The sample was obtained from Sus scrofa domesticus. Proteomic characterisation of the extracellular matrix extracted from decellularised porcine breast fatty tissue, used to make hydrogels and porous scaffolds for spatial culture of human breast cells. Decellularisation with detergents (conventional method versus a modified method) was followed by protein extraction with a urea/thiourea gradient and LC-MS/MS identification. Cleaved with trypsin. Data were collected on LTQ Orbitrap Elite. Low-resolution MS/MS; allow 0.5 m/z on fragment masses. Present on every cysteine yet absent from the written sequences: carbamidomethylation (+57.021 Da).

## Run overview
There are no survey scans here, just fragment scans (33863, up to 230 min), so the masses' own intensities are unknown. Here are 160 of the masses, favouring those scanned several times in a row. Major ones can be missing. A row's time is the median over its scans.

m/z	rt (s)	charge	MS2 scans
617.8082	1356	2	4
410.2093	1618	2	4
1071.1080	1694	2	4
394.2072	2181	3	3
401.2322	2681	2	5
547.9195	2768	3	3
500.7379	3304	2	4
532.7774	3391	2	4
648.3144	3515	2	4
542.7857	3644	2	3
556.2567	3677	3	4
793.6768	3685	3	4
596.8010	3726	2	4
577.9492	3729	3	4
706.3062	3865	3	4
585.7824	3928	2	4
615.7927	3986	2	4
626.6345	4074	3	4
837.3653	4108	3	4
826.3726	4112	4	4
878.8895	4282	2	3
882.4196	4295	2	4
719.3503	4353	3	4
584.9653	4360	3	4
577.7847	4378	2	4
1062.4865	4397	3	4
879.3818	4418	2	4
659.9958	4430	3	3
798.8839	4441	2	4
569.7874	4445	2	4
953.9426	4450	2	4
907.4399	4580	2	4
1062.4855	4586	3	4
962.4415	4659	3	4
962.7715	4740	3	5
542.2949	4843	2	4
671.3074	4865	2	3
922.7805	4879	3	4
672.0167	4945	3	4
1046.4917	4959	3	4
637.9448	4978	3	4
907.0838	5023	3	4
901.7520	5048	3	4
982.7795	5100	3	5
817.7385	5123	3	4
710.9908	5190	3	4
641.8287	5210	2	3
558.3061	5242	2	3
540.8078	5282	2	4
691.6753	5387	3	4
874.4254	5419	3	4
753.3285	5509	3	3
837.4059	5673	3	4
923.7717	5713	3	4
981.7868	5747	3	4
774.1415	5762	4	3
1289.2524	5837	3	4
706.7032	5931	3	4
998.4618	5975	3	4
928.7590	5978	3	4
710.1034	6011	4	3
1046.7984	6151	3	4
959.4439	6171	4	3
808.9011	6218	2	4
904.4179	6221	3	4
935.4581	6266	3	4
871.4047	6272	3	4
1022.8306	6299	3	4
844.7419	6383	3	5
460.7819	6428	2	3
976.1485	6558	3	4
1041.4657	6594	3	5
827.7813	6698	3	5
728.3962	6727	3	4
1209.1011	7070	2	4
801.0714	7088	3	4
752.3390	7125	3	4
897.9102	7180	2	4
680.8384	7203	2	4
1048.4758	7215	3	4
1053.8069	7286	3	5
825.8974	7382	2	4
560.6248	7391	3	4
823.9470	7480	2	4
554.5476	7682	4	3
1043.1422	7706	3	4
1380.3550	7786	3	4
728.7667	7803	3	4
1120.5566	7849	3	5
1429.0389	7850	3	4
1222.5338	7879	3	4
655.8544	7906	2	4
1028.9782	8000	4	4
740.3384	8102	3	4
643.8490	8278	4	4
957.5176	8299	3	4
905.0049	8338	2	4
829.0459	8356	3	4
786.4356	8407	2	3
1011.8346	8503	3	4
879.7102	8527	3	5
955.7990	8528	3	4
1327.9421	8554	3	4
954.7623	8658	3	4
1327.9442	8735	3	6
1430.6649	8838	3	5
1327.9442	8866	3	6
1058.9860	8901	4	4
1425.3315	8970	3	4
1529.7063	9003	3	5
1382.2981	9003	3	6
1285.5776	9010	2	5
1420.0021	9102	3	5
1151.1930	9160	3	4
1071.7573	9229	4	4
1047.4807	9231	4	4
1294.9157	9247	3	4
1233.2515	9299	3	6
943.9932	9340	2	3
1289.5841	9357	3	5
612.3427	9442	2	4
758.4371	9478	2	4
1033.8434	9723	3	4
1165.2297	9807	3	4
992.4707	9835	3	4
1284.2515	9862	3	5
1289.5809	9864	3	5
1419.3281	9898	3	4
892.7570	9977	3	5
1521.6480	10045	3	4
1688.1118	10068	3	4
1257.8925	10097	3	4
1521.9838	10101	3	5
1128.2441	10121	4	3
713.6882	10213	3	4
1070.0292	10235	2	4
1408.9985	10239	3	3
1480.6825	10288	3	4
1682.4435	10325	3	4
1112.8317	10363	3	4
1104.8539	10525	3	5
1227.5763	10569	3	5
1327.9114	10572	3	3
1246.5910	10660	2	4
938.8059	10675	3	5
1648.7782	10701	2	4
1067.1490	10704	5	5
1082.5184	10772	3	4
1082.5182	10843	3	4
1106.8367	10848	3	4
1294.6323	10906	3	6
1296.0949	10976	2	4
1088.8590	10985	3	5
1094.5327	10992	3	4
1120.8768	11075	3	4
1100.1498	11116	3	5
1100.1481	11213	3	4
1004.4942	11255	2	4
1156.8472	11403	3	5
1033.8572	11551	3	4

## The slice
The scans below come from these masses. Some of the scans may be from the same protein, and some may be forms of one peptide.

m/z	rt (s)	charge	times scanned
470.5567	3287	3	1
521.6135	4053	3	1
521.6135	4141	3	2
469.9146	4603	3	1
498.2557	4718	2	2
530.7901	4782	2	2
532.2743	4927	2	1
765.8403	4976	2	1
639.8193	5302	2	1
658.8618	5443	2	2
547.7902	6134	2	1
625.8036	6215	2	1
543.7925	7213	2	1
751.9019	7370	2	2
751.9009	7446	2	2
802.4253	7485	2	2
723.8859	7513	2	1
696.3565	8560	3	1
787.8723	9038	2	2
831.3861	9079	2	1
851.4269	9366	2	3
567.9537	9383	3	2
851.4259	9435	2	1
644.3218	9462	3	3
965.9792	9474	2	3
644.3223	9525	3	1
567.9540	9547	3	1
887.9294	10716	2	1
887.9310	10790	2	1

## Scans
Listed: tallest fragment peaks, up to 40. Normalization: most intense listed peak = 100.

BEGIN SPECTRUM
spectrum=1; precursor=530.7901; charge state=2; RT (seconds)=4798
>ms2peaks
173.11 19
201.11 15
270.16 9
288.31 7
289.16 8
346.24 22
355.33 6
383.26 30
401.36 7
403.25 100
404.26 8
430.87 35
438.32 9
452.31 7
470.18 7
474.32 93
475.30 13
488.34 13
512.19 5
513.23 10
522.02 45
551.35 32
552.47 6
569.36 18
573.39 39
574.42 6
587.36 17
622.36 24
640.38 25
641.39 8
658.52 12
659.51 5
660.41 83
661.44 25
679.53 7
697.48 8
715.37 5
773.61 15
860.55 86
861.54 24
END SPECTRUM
Explained peaks:
mz,ion
289.16,y3
346.24,y4
403.25,y5
474.32,y6
573.39,y7
660.41,y8
773.61,y9
860.55,y10
430.87,y10++
201.11,b2
288.31,b3
401.36,b4
488.34,b5
587.36,b6
658.52,b7
715.37,b8
270.16,b3-H2O
383.26,b4-H2O
470.18,b5-H2O
569.36,b6-H2O
640.38,b7-H2O
697.48,b8-H2O
173.11,a2
522.02,parent-H2O++
404.26,y5 iso1
475.30,y6 iso1
574.42,y7 iso1
641.39,b7-H2O iso1
659.51,b7 iso1
661.44,y8 iso1
861.54,y10 iso1
ID: SISISVAGGGGR
Confidence: 99%

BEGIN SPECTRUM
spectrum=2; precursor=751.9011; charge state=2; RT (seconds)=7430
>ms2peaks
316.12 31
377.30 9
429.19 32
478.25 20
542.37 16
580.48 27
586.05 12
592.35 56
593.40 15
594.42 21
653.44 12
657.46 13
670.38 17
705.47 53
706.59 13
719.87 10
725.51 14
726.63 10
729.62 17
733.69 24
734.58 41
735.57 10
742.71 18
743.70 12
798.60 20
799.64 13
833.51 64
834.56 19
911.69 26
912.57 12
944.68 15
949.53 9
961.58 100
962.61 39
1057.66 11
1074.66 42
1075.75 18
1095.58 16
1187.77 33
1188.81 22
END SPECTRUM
Explained peaks:
mz,ion
377.30,y3
478.25,y4
592.35,y5
705.47,y6
833.51,y7
961.58,y8
1074.66,y9
1187.77,y10
594.42,y10++
316.12,b2
429.19,b3
542.37,b4
670.38,b5
798.60,b6
911.69,b7
1057.66,y9-NH3
653.44,b5-NH3
593.40,y5 iso1
706.59,y6 iso1
799.64,b6 iso1
834.56,y7 iso1
912.57,b7 iso1
962.61,y8 iso1
1075.75,y9 iso1
1188.81,y10 iso1
ID: WELLQQINTTTR
Confidence: 99%

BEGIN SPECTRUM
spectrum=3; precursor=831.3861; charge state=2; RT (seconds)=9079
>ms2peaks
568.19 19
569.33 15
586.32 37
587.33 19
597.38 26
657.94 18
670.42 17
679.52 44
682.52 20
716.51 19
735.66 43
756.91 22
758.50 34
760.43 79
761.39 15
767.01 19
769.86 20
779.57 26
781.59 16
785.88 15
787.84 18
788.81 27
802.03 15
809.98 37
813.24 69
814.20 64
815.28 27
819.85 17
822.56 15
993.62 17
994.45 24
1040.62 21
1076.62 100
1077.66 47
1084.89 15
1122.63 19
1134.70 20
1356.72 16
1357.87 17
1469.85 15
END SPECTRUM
Explained peaks:
mz,ion
1076.62,y9
586.32,b5
993.62,b8
1122.63,b9
1356.72,b11
1469.85,b12
568.19,b5-H2O
822.56,parent-H2O++
1077.66,y9 iso1
1357.87,b11 iso1
ID: TQNLEPYFEAYISS
Confidence: 80%

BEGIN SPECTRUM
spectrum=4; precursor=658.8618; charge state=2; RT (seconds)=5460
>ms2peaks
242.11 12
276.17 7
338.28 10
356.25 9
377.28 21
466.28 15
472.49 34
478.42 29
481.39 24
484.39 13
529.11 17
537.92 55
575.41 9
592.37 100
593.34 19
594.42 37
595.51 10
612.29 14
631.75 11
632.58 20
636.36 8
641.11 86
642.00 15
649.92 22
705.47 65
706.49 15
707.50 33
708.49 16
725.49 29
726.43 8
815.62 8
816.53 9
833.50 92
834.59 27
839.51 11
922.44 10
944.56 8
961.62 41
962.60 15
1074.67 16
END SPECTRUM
Relative to scan 2, this peptide measures about 186.08 Da lighter. Shared peaks include that scan's y3, y4, y5, y6, y7, y8 and y9. Moved by the same mass: scan 2's b4 to 356.25 (b3 here), b5 to 484.39 (b4 here), b6 to 612.29 (b5 here), b7 to 725.49 (b6 here).
Explained peaks:
mz,ion
276.17,y2
377.28,y3
478.42,y4
592.37,y5
705.47,y6
833.50,y7
961.62,y8
481.39,y8++
1074.67,y9
537.92,y9++
356.25,b3
484.39,b4
612.29,b5
725.49,b6
839.51,b7
575.41,y5-NH3
815.62,y7-H2O
816.53,y7-NH3
944.56,y8-NH3
472.49,y8-H2O++
338.28,b3-H2O
466.28,b4-H2O
707.50,b6-H2O
594.42,y10++ or b5-H2O
649.92,parent-H2O++
593.34,y5 iso1
706.49,y6 iso1
726.43,b6 iso1
834.59,y7 iso1
962.60,y8 iso1
ID: ELLQQINTTTR
Confidence: 99%

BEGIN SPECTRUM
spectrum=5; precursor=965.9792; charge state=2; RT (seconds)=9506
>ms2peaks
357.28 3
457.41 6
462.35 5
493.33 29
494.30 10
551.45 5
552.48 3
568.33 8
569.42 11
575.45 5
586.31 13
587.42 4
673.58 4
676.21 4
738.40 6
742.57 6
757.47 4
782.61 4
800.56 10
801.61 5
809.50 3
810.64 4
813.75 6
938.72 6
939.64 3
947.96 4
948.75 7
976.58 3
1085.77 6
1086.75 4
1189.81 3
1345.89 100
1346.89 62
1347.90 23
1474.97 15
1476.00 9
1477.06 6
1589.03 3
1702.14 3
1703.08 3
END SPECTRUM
Explained peaks:
mz,ion
462.35,y4
575.45,y5
809.50,y7
938.72,y8
1085.77,y9
1345.89,y11
673.58,y11++
1474.97,y12
1702.14,y14
457.41,b4
586.31,b5
357.28,y3-H2O
568.33,b5-H2O
569.42,b5-NH3
976.58,b8-NH3
587.42,b5 iso1
939.64,y8 iso1
1086.75,y9 iso1
1346.89,y11 iso1
1476.00,y12 iso1
1703.08,y14 iso1
ID: TQNLEPYFEAYISSLR
Confidence: 99%

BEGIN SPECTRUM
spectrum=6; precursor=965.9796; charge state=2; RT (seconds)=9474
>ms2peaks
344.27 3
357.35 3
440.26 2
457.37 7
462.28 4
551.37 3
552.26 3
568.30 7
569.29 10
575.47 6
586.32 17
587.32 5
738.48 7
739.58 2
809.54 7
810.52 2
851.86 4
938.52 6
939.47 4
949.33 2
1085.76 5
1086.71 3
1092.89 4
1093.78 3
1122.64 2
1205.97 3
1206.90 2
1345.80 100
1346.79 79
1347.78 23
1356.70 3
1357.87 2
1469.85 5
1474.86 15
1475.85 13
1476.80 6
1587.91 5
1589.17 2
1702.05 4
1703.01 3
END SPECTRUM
Same precursor as scan 5. Shared peaks include scan 5's y4, y5, y7, y8, y9, y11, y12 and y14.
Explained peaks:
mz,ion
462.28,y4
575.47,y5
738.48,y6
809.54,y7
938.52,y8
1085.76,y9
1345.80,y11
1474.86,y12
1587.91,y13
1702.05,y14
344.27,b3
457.37,b4
586.32,b5
1122.64,b9
1356.70,b11
1469.85,b12
357.35,y3-H2O
440.26,b4-NH3
568.30,b5-H2O
569.29,b5-NH3
587.32,b5 iso1
739.58,y6 iso1
810.52,y7 iso1
939.47,y8 iso1
1086.71,y9 iso1
1346.79,y11 iso1
1357.87,b11 iso1
1475.85,y12 iso1
1703.01,y14 iso1
ID: TQNLEPYFEAYISSLR
Confidence: 99%

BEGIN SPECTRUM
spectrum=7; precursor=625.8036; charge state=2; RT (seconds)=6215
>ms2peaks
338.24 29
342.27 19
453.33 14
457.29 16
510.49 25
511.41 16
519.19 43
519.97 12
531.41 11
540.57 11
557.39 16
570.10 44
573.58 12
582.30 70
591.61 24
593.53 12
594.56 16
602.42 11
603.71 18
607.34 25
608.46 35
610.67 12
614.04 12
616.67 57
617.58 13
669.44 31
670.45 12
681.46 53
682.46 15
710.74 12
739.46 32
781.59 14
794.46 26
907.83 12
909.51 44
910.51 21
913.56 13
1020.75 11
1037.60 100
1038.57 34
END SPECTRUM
Explained peaks:
mz,ion
338.24,y2
453.33,y3
582.30,y4
681.46,y5
794.46,y6
909.51,y7
1037.60,y8
519.19,y8++
342.27,b3
457.29,b4
669.44,b6
913.56,b8
616.67,parent-H2O++
670.45,b6 iso1
682.46,y5 iso1
910.51,y7 iso1
1038.57,y8 iso1
ID: NVQDLVEDYR
Confidence: 99%

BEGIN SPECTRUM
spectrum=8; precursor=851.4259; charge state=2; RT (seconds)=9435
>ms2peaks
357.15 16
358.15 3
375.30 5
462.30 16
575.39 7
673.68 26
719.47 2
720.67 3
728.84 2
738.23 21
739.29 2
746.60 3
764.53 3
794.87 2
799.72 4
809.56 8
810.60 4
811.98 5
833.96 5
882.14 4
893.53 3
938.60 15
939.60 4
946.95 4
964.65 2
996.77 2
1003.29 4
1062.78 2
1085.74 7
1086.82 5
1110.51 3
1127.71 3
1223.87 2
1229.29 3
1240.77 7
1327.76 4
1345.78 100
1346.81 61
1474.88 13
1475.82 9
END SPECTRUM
Compared with scan 5, the neutral mass is about 229.11 Da lighter. Recurring here: that scan's y4, y5, y7, y8, y9, y11, y11++ and y12. Moved by the same mass: scan 5's b5 to 357.15 (b3 here).
Explained peaks:
mz,ion
375.30,y3
462.30,y4
575.39,y5
809.56,y7
938.60,y8
1085.74,y9
1345.78,y11
673.68,y11++
1474.88,y12
357.15,b3
764.53,b6
893.53,b7
964.65,b8
1127.71,b9
1240.77,b10
746.60,b6-H2O
1110.51,b9-NH3
738.23,y12++ or y6
358.15,b3 iso1
810.60,y7 iso1
939.60,y8 iso1
1086.82,y9 iso1
1346.81,y11 iso1
1475.82,y12 iso1
ID: NLEPYFEAYISSLR
Confidence: 99%

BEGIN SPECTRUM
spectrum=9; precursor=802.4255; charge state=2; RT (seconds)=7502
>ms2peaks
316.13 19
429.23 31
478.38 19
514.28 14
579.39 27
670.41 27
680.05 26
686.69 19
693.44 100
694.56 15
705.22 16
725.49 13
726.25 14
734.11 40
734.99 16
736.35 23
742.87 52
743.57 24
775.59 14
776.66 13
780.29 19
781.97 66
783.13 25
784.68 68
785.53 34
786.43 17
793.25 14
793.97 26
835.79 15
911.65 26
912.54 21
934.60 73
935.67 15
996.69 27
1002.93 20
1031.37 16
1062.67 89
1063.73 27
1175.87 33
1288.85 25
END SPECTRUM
Compared with scan 2, this peptide measures about 101.05 Da heavier. Recurring here: scan 2's b2, b3, b5 and b7. Moved by the same mass: that scan's y3 to 478.38 (y4 here), y4 to 579.39 (y5 here), y5 to 693.44 (y6 here), y7 to 934.60 (y8 here), y8 to 1062.67 (y9 here).
Explained peaks:
mz,ion
478.38,y4
579.39,y5
693.44,y6
934.60,y8
1062.67,y9
1175.87,y10
1288.85,y11
316.13,b2
429.23,b3
670.41,b5
911.65,b7
694.56,y6 iso1
935.67,y8 iso1
1063.73,y9 iso1
ID: WELLQQINTTTRT
Confidence: 99%

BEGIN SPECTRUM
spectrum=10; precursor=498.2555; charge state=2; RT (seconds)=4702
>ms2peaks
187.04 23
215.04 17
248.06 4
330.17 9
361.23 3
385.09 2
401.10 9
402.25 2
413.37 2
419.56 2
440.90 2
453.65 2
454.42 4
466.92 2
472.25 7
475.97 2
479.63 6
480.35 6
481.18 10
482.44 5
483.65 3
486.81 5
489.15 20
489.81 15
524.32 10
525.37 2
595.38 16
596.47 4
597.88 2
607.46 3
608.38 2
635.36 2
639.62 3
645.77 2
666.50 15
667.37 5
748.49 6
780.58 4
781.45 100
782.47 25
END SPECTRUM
Explained peaks:
mz,ion
248.06,y2
361.23,y3
524.32,y4
595.38,y5
666.50,y6
781.45,y7
440.90,y8++
215.04,b2
330.17,b3
401.10,b4
472.25,b5
635.36,b6
748.49,b7
187.04,a2
489.15,parent-H2O++
402.25,b4 iso1
525.37,y4 iso1
596.47,y5 iso1
667.37,y6 iso1
782.47,y7 iso1
ID: DVDAAYITK
Confidence: 99%

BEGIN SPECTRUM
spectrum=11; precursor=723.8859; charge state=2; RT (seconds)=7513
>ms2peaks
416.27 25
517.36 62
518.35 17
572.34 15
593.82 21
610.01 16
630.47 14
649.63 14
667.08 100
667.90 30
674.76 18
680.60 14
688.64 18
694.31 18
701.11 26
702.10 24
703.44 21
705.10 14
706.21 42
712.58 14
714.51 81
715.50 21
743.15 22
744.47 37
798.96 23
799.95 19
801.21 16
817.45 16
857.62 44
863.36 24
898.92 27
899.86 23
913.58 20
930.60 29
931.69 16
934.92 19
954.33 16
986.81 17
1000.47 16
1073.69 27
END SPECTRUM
Explained peaks:
mz,ion
416.27,y3
517.36,y4
630.47,y5
744.47,y6
857.62,y7
1073.69,y9
703.44,b6
817.45,b7
930.60,b8
572.34,b5-H2O
913.58,b8-NH3
714.51,parent-H2O++
518.35,y4 iso1
931.69,b8 iso1
ID: MEISELNITIQR
Confidence: 99%

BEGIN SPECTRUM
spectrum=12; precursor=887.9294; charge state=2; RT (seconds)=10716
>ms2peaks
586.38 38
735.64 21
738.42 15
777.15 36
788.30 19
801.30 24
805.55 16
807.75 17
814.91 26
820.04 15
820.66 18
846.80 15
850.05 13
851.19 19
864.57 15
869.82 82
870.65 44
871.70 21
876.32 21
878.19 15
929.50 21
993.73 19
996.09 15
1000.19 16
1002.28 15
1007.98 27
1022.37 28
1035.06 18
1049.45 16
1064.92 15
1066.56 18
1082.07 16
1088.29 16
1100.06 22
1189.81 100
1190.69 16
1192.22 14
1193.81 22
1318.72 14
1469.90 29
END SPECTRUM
Compared with scan 5, the neutral mass is about 156.10 Da lighter. Shared peaks include scan 5's b5. Shifted by that mass: that scan's y9 to 929.50 (y8 here), y11 to 1189.81 (y10 here), y12 to 1318.72 (y11 here).
Explained peaks:
mz,ion
929.50,y8
1189.81,y10
1318.72,y11
586.38,b5
993.73,b8
1193.81,b10
1469.90,b12
1190.69,y10 iso1
ID: TQNLEPYFEAYISSL
Confidence: 65%

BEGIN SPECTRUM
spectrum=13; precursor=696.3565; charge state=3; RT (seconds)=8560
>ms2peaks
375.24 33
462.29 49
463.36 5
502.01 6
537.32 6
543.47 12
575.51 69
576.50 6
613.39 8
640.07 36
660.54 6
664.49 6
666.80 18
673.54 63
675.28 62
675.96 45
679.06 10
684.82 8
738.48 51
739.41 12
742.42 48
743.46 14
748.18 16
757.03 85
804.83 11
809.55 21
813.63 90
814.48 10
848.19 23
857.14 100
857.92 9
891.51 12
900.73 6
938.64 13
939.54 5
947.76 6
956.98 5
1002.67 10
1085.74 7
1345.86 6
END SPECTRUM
Relative to scan 6, this peptide measures about 156.10 Da heavier. The peaks in common include scan 6's y4, y6, y7, y8, y9 and y11. Shifted by that mass: scan 6's b4 to 613.39 (b5 here), b5 to 742.42 (b6 here).
Explained peaks:
mz,ion
375.24,y3
462.29,y4
738.48,y6
809.55,y7
938.64,y8
1085.74,y9
543.47,y9++
1345.86,y11
673.54,y11++
613.39,b5
742.42,b6
1002.67,b8
502.01,b8++
640.07,b10++
675.28,b11++
757.03,b12++
813.63,b13++
857.14,b14++
900.73,b15++
664.49,y11-H2O++
748.18,b12-H2O++
848.19,b14-H2O++
891.51,b15-H2O++
575.51,y5 or b9++
666.80,b11-H2O++ or b11-NH3++
804.83,b13-H2O++ or b13-NH3++
463.36,y4 iso1
739.41,y6 iso1
743.46,b6 iso1
939.54,y8 iso1
ID: RTQNLEPYFEAYISSLR
Confidence: 99%

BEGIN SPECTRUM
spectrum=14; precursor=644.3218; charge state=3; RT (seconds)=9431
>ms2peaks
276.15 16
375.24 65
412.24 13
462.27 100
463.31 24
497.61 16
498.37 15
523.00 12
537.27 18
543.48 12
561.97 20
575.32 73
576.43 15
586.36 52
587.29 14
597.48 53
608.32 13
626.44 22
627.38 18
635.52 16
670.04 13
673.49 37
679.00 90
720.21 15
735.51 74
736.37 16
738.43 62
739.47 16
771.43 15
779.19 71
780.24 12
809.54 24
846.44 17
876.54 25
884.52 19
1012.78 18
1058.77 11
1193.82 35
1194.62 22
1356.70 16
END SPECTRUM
Same neutral mass as scan 5, in a different charge state. Shared peaks include that scan's b5, y4, y5, y7 and y11++.
Explained peaks:
mz,ion
375.24,y3
462.27,y4
575.32,y5
738.43,y6
809.54,y7
543.48,y9++
673.49,y11++
586.36,b5
846.44,b7
497.61,b8++
561.97,b9++
597.48,b10++
1356.70,b11
679.00,b11++
735.51,b12++
779.19,b13++
670.04,b11-H2O++
463.31,y4 iso1
576.43,y5 iso1
587.29,b5 iso1
739.47,y6 iso1
ID: TQNLEPYFEAYISSLR
Confidence: 90%

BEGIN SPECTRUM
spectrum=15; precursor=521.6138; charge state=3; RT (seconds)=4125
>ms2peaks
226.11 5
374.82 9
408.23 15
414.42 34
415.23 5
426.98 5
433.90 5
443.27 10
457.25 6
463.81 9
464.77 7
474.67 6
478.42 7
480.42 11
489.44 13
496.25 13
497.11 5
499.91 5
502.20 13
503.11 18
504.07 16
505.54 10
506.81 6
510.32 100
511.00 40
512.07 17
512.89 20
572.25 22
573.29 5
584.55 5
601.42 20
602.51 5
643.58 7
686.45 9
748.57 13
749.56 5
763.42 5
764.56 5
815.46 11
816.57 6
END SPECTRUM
Explained peaks:
mz,ion
502.20,y4
601.42,y5
748.57,y6
374.82,y6++
496.25,y8++
443.27,b4
572.25,b5
686.45,b6
815.46,b7
408.23,b7++
573.29,b5 iso1
602.51,y5 iso1
749.56,y6 iso1
816.57,b7 iso1
ID: RTNAENEFVNIKK
Confidence: 99%

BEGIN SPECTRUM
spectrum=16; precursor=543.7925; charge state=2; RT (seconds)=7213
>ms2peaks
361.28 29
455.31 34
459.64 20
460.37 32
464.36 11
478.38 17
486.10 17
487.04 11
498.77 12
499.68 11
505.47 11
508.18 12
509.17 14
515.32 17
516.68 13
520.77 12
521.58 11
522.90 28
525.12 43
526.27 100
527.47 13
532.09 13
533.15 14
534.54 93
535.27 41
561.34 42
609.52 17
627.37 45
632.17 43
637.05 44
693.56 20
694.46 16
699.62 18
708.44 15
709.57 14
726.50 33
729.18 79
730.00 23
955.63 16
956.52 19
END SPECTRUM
Explained peaks:
mz,ion
361.28,y3
460.37,y4
561.34,y5
632.17,y6
455.31,b4
526.27,b5
627.37,b6
726.50,b7
955.63,b9
609.52,b6-H2O
708.44,b7-H2O
534.54,parent-H2O++
527.47,b5 iso1
ID: VNLQATVDNL
Confidence: 99%

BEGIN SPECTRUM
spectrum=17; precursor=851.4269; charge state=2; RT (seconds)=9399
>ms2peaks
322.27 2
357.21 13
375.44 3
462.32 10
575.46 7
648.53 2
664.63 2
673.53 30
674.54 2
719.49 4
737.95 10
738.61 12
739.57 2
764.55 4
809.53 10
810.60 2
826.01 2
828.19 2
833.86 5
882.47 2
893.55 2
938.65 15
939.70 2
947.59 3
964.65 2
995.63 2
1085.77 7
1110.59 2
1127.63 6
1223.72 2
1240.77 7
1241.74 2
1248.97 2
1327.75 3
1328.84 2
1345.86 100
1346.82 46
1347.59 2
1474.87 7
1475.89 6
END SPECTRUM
The same precursor as scan 8. Shared peaks include scan 8's y4, y5, y7, y8, y9, y11, y11++ and y12.
Explained peaks:
mz,ion
375.44,y3
462.32,y4
575.46,y5
738.61,y6
809.53,y7
938.65,y8
1085.77,y9
1345.86,y11
673.53,y11++
1474.87,y12
737.95,y12++
357.21,b3
764.55,b6
893.55,b7
964.65,b8
1127.63,b9
1240.77,b10
947.59,b8-NH3
1110.59,b9-NH3
1223.72,b10-NH3
739.57,y6 iso1
810.60,y7 iso1
939.70,y8 iso1
1241.74,b10 iso1
1346.82,y11 iso1
1475.89,y12 iso1
ID: NLEPYFEAYISSLR
Confidence: 99%

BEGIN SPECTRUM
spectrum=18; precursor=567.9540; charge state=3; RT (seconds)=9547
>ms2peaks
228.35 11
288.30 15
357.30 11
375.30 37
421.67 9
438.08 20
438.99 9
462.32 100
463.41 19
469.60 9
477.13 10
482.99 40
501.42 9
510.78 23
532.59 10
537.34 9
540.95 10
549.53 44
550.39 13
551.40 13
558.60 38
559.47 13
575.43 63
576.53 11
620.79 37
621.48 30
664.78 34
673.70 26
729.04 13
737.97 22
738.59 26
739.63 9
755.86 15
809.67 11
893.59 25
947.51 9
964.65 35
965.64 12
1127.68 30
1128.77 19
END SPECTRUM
The same neutral mass as scan 17, in a different charge state, but 2 min later. The peaks in common include that scan's b9, y3, y4, y5, y6, y7, y11++ and y12++.
Explained peaks:
mz,ion
288.30,y2
375.30,y3
462.32,y4
575.43,y5
738.59,y6
809.67,y7
673.70,y11++
737.97,y12++
228.35,b2
357.30,b3
893.59,b7
964.65,b8
482.99,b8++
1127.68,b9
620.79,b10++
664.78,b11++
729.04,y12-H2O++
463.41,y4 iso1
576.53,y5 iso1
739.63,y6 iso1
965.64,b8 iso1
1128.77,b9 iso1
ID: NLEPYFEAYISSLR
Confidence: 99%

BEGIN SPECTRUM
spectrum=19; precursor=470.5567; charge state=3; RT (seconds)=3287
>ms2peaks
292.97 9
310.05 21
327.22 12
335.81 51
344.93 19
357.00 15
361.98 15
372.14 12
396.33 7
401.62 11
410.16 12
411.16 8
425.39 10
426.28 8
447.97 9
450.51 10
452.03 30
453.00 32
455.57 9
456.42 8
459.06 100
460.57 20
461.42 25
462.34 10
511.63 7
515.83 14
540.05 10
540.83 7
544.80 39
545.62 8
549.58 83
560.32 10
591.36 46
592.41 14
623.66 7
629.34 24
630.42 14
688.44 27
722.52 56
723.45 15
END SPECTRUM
Explained peaks:
mz,ion
591.36,y5
722.52,y6
361.98,y6++
560.32,b5
688.44,b6
344.93,b6++
410.16,b7++
511.63,b9++
327.22,b3-H2O
335.81,b6-H2O++
592.41,y5 iso1
723.45,y6 iso1
ID: KSEQSQMDSELK
Confidence: 45%

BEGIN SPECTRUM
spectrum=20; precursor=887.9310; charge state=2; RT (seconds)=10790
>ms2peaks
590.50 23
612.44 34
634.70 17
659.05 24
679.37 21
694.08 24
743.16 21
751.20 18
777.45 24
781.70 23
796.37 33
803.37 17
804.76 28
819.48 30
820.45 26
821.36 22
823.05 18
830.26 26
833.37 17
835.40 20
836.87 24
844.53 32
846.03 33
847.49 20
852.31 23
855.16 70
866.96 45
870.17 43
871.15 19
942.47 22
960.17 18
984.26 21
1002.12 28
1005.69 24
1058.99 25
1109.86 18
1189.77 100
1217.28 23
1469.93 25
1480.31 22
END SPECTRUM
Explained peaks: none made
ID: no reliable match

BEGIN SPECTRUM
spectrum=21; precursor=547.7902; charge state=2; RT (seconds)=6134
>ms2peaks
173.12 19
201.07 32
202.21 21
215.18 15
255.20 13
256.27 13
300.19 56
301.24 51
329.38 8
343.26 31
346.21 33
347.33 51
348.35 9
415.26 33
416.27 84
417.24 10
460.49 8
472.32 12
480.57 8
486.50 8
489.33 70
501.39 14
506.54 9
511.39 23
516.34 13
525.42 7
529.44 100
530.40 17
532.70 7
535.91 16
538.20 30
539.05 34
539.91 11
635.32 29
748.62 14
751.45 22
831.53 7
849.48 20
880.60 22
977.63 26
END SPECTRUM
Against scan 10, this peptide measures about 99.07 Da heavier. Recurring here: that scan's b2, b5 and b6. Moved by the same mass: that scan's y2 to 347.33 (y3 here), y3 to 460.49 (y4 here), y7 to 880.60 (y8 here).
Explained peaks:
mz,ion
347.33,y3
460.49,y4
880.60,y8
215.18,b2
472.32,b5
635.32,b6
849.48,b8
977.63,b9
489.33,b9++
329.38,y3-H2O
831.53,b8-H2O
539.05,parent-H2O++
ID: DVDAAYITKV
Confidence: 98%

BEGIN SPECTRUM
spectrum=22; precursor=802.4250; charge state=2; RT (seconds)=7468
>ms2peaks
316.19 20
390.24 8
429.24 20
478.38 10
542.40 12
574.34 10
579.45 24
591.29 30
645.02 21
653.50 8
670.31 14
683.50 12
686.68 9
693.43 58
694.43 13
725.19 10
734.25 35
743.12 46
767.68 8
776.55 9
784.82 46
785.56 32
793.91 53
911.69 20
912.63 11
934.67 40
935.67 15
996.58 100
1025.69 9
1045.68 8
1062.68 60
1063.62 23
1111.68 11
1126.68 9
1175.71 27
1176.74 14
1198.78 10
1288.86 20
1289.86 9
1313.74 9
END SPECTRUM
Same precursor as scan 9. Shared peaks include that scan's b7, y4, y5, y6, y8, y9, y10 and y11.
Explained peaks:
mz,ion
478.38,y4
579.45,y5
693.43,y6
934.67,y8
1062.68,y9
1175.71,y10
1288.86,y11
645.02,y11++
316.19,b2
429.24,b3
542.40,b4
670.31,b5
911.69,b7
1025.69,b8
1126.68,b9
743.12,b12++
1045.68,y9-NH3
653.50,b5-NH3
793.91,parent-H2O++
694.43,y6 iso1
912.63,b7 iso1
935.67,y8 iso1
1063.62,y9 iso1
1176.74,y10 iso1
1289.86,y11 iso1
ID: WELLQQINTTTRT
Confidence: 99%

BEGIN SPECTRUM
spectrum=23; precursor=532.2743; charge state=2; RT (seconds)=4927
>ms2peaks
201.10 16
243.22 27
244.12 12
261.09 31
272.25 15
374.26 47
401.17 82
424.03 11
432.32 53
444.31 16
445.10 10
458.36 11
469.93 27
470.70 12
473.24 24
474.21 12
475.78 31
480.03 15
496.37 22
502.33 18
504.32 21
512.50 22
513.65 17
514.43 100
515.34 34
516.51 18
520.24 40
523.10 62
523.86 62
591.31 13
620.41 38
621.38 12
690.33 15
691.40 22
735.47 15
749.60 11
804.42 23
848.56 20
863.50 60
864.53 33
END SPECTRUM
Explained peaks:
mz,ion
374.26,y3
473.24,y4
620.41,y5
863.50,y7
432.32,y7++
201.10,b2
444.31,b4
591.31,b5
690.33,b6
804.42,b7
243.22,y2-NH3
523.10,parent-H2O++
621.38,y5 iso1
864.53,y7 iso1
ID: AENEFVNLK
Confidence: 50%
Other contenders: AENEFVNIK, probability 50%
Mass alone cannot separate the I and L versions.

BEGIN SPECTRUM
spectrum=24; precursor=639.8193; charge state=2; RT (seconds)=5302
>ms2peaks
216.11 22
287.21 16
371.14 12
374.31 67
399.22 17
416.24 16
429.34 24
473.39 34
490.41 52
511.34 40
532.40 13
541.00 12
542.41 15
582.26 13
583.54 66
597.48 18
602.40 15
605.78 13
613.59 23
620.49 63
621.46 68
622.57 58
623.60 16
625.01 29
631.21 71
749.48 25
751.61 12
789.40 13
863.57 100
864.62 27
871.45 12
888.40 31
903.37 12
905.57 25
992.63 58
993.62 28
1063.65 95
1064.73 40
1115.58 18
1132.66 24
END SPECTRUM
Explained peaks:
mz,ion
374.31,y3
473.39,y4
620.49,y5
749.48,y6
863.57,y7
992.63,y8
1063.65,y9
532.40,y9++
216.11,b2
287.21,b3
416.24,b4
905.57,b8
1132.66,b10
399.22,b4-NH3
789.40,b7-NH3
1115.58,b10-NH3
631.21,parent-H2O++
864.62,y7 iso1
993.62,y8 iso1
1064.73,y9 iso1
ID: TNAENEFVNIK
Confidence: 99%

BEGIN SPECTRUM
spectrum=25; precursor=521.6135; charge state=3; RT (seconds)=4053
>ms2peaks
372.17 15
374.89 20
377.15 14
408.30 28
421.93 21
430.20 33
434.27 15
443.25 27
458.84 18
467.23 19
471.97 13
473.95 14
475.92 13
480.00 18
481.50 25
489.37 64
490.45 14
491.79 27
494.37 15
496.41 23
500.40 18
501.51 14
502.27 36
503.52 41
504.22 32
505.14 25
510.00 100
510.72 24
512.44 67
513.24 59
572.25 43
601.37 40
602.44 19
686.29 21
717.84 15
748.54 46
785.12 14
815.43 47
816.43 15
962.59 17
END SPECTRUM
Same precursor as scan 15. The peaks in common include scan 15's b6, b7, b7++, y4, y5, y6, y6++ and y8++.
Explained peaks:
mz,ion
502.27,y4
601.37,y5
748.54,y6
374.89,y6++
496.41,y8++
372.17,b3
443.25,b4
572.25,b5
686.29,b6
815.43,b7
408.30,b7++
602.44,y5 iso1
816.43,b7 iso1
ID: RTNAENEFVNIKK
Confidence: 99%

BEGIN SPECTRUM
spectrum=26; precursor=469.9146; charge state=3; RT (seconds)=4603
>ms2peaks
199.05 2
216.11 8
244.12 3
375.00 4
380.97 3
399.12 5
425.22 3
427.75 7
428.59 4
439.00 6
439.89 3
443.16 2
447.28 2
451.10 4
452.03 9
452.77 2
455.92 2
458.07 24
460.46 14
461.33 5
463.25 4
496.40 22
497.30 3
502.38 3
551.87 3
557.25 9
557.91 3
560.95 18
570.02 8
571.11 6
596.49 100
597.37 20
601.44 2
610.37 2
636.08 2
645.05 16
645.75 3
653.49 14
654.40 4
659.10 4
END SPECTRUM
Explained peaks:
mz,ion
502.38,y4
601.44,y5
496.40,y8++
560.95,y9++
596.49,y10++
653.49,y11++
216.11,b2
399.12,b4-NH3
ID: TNAENEFVNIKK picked at isotope +1
Confidence: 99%

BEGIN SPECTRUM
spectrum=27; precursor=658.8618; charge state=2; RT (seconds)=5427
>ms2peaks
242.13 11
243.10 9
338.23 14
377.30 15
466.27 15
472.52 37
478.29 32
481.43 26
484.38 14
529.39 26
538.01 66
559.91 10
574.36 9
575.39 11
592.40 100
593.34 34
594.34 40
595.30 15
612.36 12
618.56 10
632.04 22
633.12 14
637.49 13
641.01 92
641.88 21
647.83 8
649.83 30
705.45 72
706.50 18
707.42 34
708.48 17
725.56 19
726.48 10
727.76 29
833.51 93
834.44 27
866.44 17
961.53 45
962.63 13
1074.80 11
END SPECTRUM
The same precursor as scan 4. The peaks in common include that scan's y3, y4, y5, y6, y7, y8, y8++ and y9++.
Explained peaks:
mz,ion
377.30,y3
478.29,y4
592.40,y5
705.45,y6
833.51,y7
961.53,y8
481.43,y8++
538.01,y9++
484.38,b4
612.36,b5
725.56,b6
574.36,y5-H2O
575.39,y5-NH3
338.23,b3-H2O
466.27,b4-H2O
707.42,b6-H2O
594.34,b5-H2O or y10++
649.83,parent-H2O++
593.34,y5 iso1
706.50,y6 iso1
726.48,b6 iso1
834.44,y7 iso1
962.63,y8 iso1
ID: ELLQQINTTTR
Confidence: 99%

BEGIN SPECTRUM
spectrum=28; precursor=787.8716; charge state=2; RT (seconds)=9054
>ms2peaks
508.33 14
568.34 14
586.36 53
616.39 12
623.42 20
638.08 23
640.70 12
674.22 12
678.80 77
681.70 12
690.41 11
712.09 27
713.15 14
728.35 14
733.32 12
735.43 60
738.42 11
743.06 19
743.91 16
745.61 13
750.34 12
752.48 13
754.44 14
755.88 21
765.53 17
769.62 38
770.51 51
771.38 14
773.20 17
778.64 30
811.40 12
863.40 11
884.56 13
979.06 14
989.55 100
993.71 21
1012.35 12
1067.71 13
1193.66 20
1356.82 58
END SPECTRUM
Compared with scan 6, the neutral mass is about 356.22 Da lighter. Recurring here: scan 6's b5 and b11. Shifted by that mass: scan 6's y11 to 989.55 (y8 here).
Explained peaks:
mz,ion
989.55,y8
586.36,b5
993.71,b8
1193.66,b10
1356.82,b11
568.34,b5-H2O
ID: TQNLEPYFEAYIS
Confidence: 85%

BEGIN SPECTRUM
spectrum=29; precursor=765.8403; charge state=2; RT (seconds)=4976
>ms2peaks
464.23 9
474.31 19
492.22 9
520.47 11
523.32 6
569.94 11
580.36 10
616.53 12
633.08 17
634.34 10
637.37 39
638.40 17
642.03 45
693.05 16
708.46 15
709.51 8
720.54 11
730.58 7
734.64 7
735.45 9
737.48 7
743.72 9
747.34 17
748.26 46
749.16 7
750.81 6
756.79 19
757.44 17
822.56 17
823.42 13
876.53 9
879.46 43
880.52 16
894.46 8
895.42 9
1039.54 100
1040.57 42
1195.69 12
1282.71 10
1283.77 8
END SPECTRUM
Explained peaks:
mz,ion
523.32,y5
580.36,y6
637.37,y7
708.46,y8
822.56,y10
879.46,y11
1039.54,y12
520.47,y12++
569.94,y13++
1195.69,y14
1282.71,y15
642.03,y15++
492.22,b5
894.46,b10
474.31,b5-H2O
634.34,b6-H2O
876.53,b10-H2O
756.79,parent-H2O++
638.40,y7 iso1
880.52,y11 iso1
1040.57,y12 iso1
1283.77,y15 iso1
ID: FTSGVCGGGAGGGFGSR
Confidence: 99%

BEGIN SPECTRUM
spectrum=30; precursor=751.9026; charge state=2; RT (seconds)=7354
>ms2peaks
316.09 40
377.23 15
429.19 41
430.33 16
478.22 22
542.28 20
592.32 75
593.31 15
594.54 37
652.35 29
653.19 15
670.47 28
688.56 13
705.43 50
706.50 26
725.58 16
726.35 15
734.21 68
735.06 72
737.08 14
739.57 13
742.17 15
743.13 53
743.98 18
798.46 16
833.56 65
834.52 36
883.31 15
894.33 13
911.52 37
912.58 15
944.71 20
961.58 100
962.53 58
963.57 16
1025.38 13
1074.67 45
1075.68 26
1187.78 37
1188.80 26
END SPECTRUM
Same precursor as scan 2. Recurring here: that scan's y4, y5, y6, y7, y8, y9, y10 and y10++.
Explained peaks:
mz,ion
377.23,y3
478.22,y4
592.32,y5
705.43,y6
833.56,y7
961.58,y8
1074.67,y9
1187.78,y10
594.54,y10++
316.09,b2
429.19,b3
542.28,b4
670.47,b5
798.46,b6
911.52,b7
1025.38,b8
652.35,b5-H2O
743.13,parent-H2O++
430.33,b3 iso1
593.31,y5 iso1
653.19,b5-H2O iso1
706.50,y6 iso1
834.52,y7 iso1
912.58,b7 iso1
962.53,y8 iso1
1075.68,y9 iso1
1188.80,y10 iso1
ID: WELLQQINTTTR
Confidence: 99%

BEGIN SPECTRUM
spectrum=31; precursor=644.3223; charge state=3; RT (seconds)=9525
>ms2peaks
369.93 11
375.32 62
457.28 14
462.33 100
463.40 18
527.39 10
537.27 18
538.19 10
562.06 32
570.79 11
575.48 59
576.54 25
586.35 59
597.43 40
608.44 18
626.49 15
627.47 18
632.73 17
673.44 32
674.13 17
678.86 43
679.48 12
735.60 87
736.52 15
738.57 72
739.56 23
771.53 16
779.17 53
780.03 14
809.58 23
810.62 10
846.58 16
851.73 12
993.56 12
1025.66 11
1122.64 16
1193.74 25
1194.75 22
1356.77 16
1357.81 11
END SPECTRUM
Same neutral mass as scan 6, in a different charge state. Shared peaks include scan 6's b4, b5, b9, b11, y4, y5, y6 and y7.
Explained peaks:
mz,ion
375.32,y3
462.33,y4
575.48,y5
738.57,y6
369.93,y6++
809.58,y7
673.44,y11++
851.73,y14++
457.28,b4
586.35,b5
846.58,b7
993.56,b8
1122.64,b9
562.06,b9++
1193.74,b10
597.43,b10++
1356.77,b11
678.86,b11++
735.60,b12++
779.17,b13++
463.40,y4 iso1
576.54,y5 iso1
739.56,y6 iso1
810.62,y7 iso1
1194.75,b10 iso1
1357.81,b11 iso1
ID: TQNLEPYFEAYISSLR
Confidence: 99%

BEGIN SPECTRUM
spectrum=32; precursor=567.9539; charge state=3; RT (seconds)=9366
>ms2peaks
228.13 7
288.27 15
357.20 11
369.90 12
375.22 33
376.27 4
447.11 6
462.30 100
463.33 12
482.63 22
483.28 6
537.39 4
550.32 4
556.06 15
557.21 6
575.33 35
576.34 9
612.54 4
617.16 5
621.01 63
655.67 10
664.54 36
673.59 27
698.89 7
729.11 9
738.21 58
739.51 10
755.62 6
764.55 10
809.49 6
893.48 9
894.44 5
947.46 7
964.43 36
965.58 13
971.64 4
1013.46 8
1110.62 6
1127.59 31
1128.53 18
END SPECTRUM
Same precursor as scan 18, but 3 min earlier. The peaks in common include scan 18's b11++, y2, y3, y4, y5, y7, y11++ and y12++.
Explained peaks:
mz,ion
288.27,y2
375.22,y3
462.30,y4
575.33,y5
369.90,y6++
809.49,y7
673.59,y11++
738.21,y12++
228.13,b2
357.20,b3
893.48,b7
447.11,b7++
964.43,b8
482.63,b8++
1127.59,b9
621.01,b10++
664.54,b11++
764.55,b13++
729.11,y12-H2O++
947.46,b8-NH3
698.89,b12-H2O++
755.62,b13-H2O++
376.27,y3 iso1
463.33,y4 iso1
576.34,y5 iso1
894.44,b7 iso1
965.58,b8 iso1
1128.53,b9 iso1
ID: NLEPYFEAYISSLR
Confidence: 99%

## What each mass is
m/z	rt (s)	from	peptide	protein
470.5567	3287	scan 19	KSEQSQMDSELK (only a guess)	KRT1 (or a close relative), if the peptide is right
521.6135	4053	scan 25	RTNAENEFVNIKK	KRT1 (or a close relative)
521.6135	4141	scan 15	RTNAENEFVNIKK	KRT1 (or a close relative)
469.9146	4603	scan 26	TNAENEFVNIKK picked at isotope +1	KRT1 (or a close relative)
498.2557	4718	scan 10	DVDAAYITK	KRT1 (or a close relative)
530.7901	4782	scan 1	SISISVAGGGGR	KRT1 (or a close relative)
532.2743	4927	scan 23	AENEFVNLK (I or L uncertain)	KRT1 (or a close relative)
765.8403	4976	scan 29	FTSGVCGGGAGGGFGSR	KRT1 (or a close relative)
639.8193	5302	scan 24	TNAENEFVNIK	KRT1 (or a close relative)
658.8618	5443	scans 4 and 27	ELLQQINTTTR	KRT1 (or a close relative)
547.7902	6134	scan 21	DVDAAYITKV	KRT1 (or a close relative)
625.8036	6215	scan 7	NVQDLVEDYR	KRT1 (or a close relative)
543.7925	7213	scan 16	VNLQATVDNL	KRT1 (or a close relative)
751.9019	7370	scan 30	WELLQQINTTTR	KRT1 (or a close relative)
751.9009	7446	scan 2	WELLQQINTTTR	KRT1 (or a close relative)
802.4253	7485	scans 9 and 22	WELLQQINTTTRT	KRT1 (or a close relative)
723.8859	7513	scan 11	MEISELNITIQR	a variant or close relative of KRT1
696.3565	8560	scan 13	RTQNLEPYFEAYISSLR	KRT1 (or a close relative)
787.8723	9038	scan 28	TQNLEPYFEAYIS	KRT1 (or a close relative)
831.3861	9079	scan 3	TQNLEPYFEAYISS (uncertain)	KRT1 (or a close relative), if the peptide is right
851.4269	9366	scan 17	NLEPYFEAYISSLR	KRT1 (or a close relative)
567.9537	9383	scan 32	NLEPYFEAYISSLR	KRT1 (or a close relative)
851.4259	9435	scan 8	NLEPYFEAYISSLR	KRT1 (or a close relative)
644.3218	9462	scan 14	TQNLEPYFEAYISSLR	KRT1 (or a close relative)
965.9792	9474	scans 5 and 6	TQNLEPYFEAYISSLR	KRT1 (or a close relative)
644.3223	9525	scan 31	TQNLEPYFEAYISSLR	KRT1 (or a close relative)
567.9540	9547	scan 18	NLEPYFEAYISSLR	KRT1 (or a close relative)
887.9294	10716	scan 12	TQNLEPYFEAYISSL (uncertain)	KRT1 (or a close relative), if the peptide is right
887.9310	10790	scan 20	not assigned	-

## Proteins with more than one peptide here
- Scans 1, 2, 4, 5, 6, 7, 8, 9, 10, 11, 13, 14, 15, 16, 17, 18, 21, 22, 23, 24, 25, 26, 27, 28, 29, 30, 31 and 32: 18 peptides of Keratin, type II cytoskeletal 1 (KRT1, A0A8D1UWX1) or of its close relatives. Scans 3, 12 and 19 may belong here too.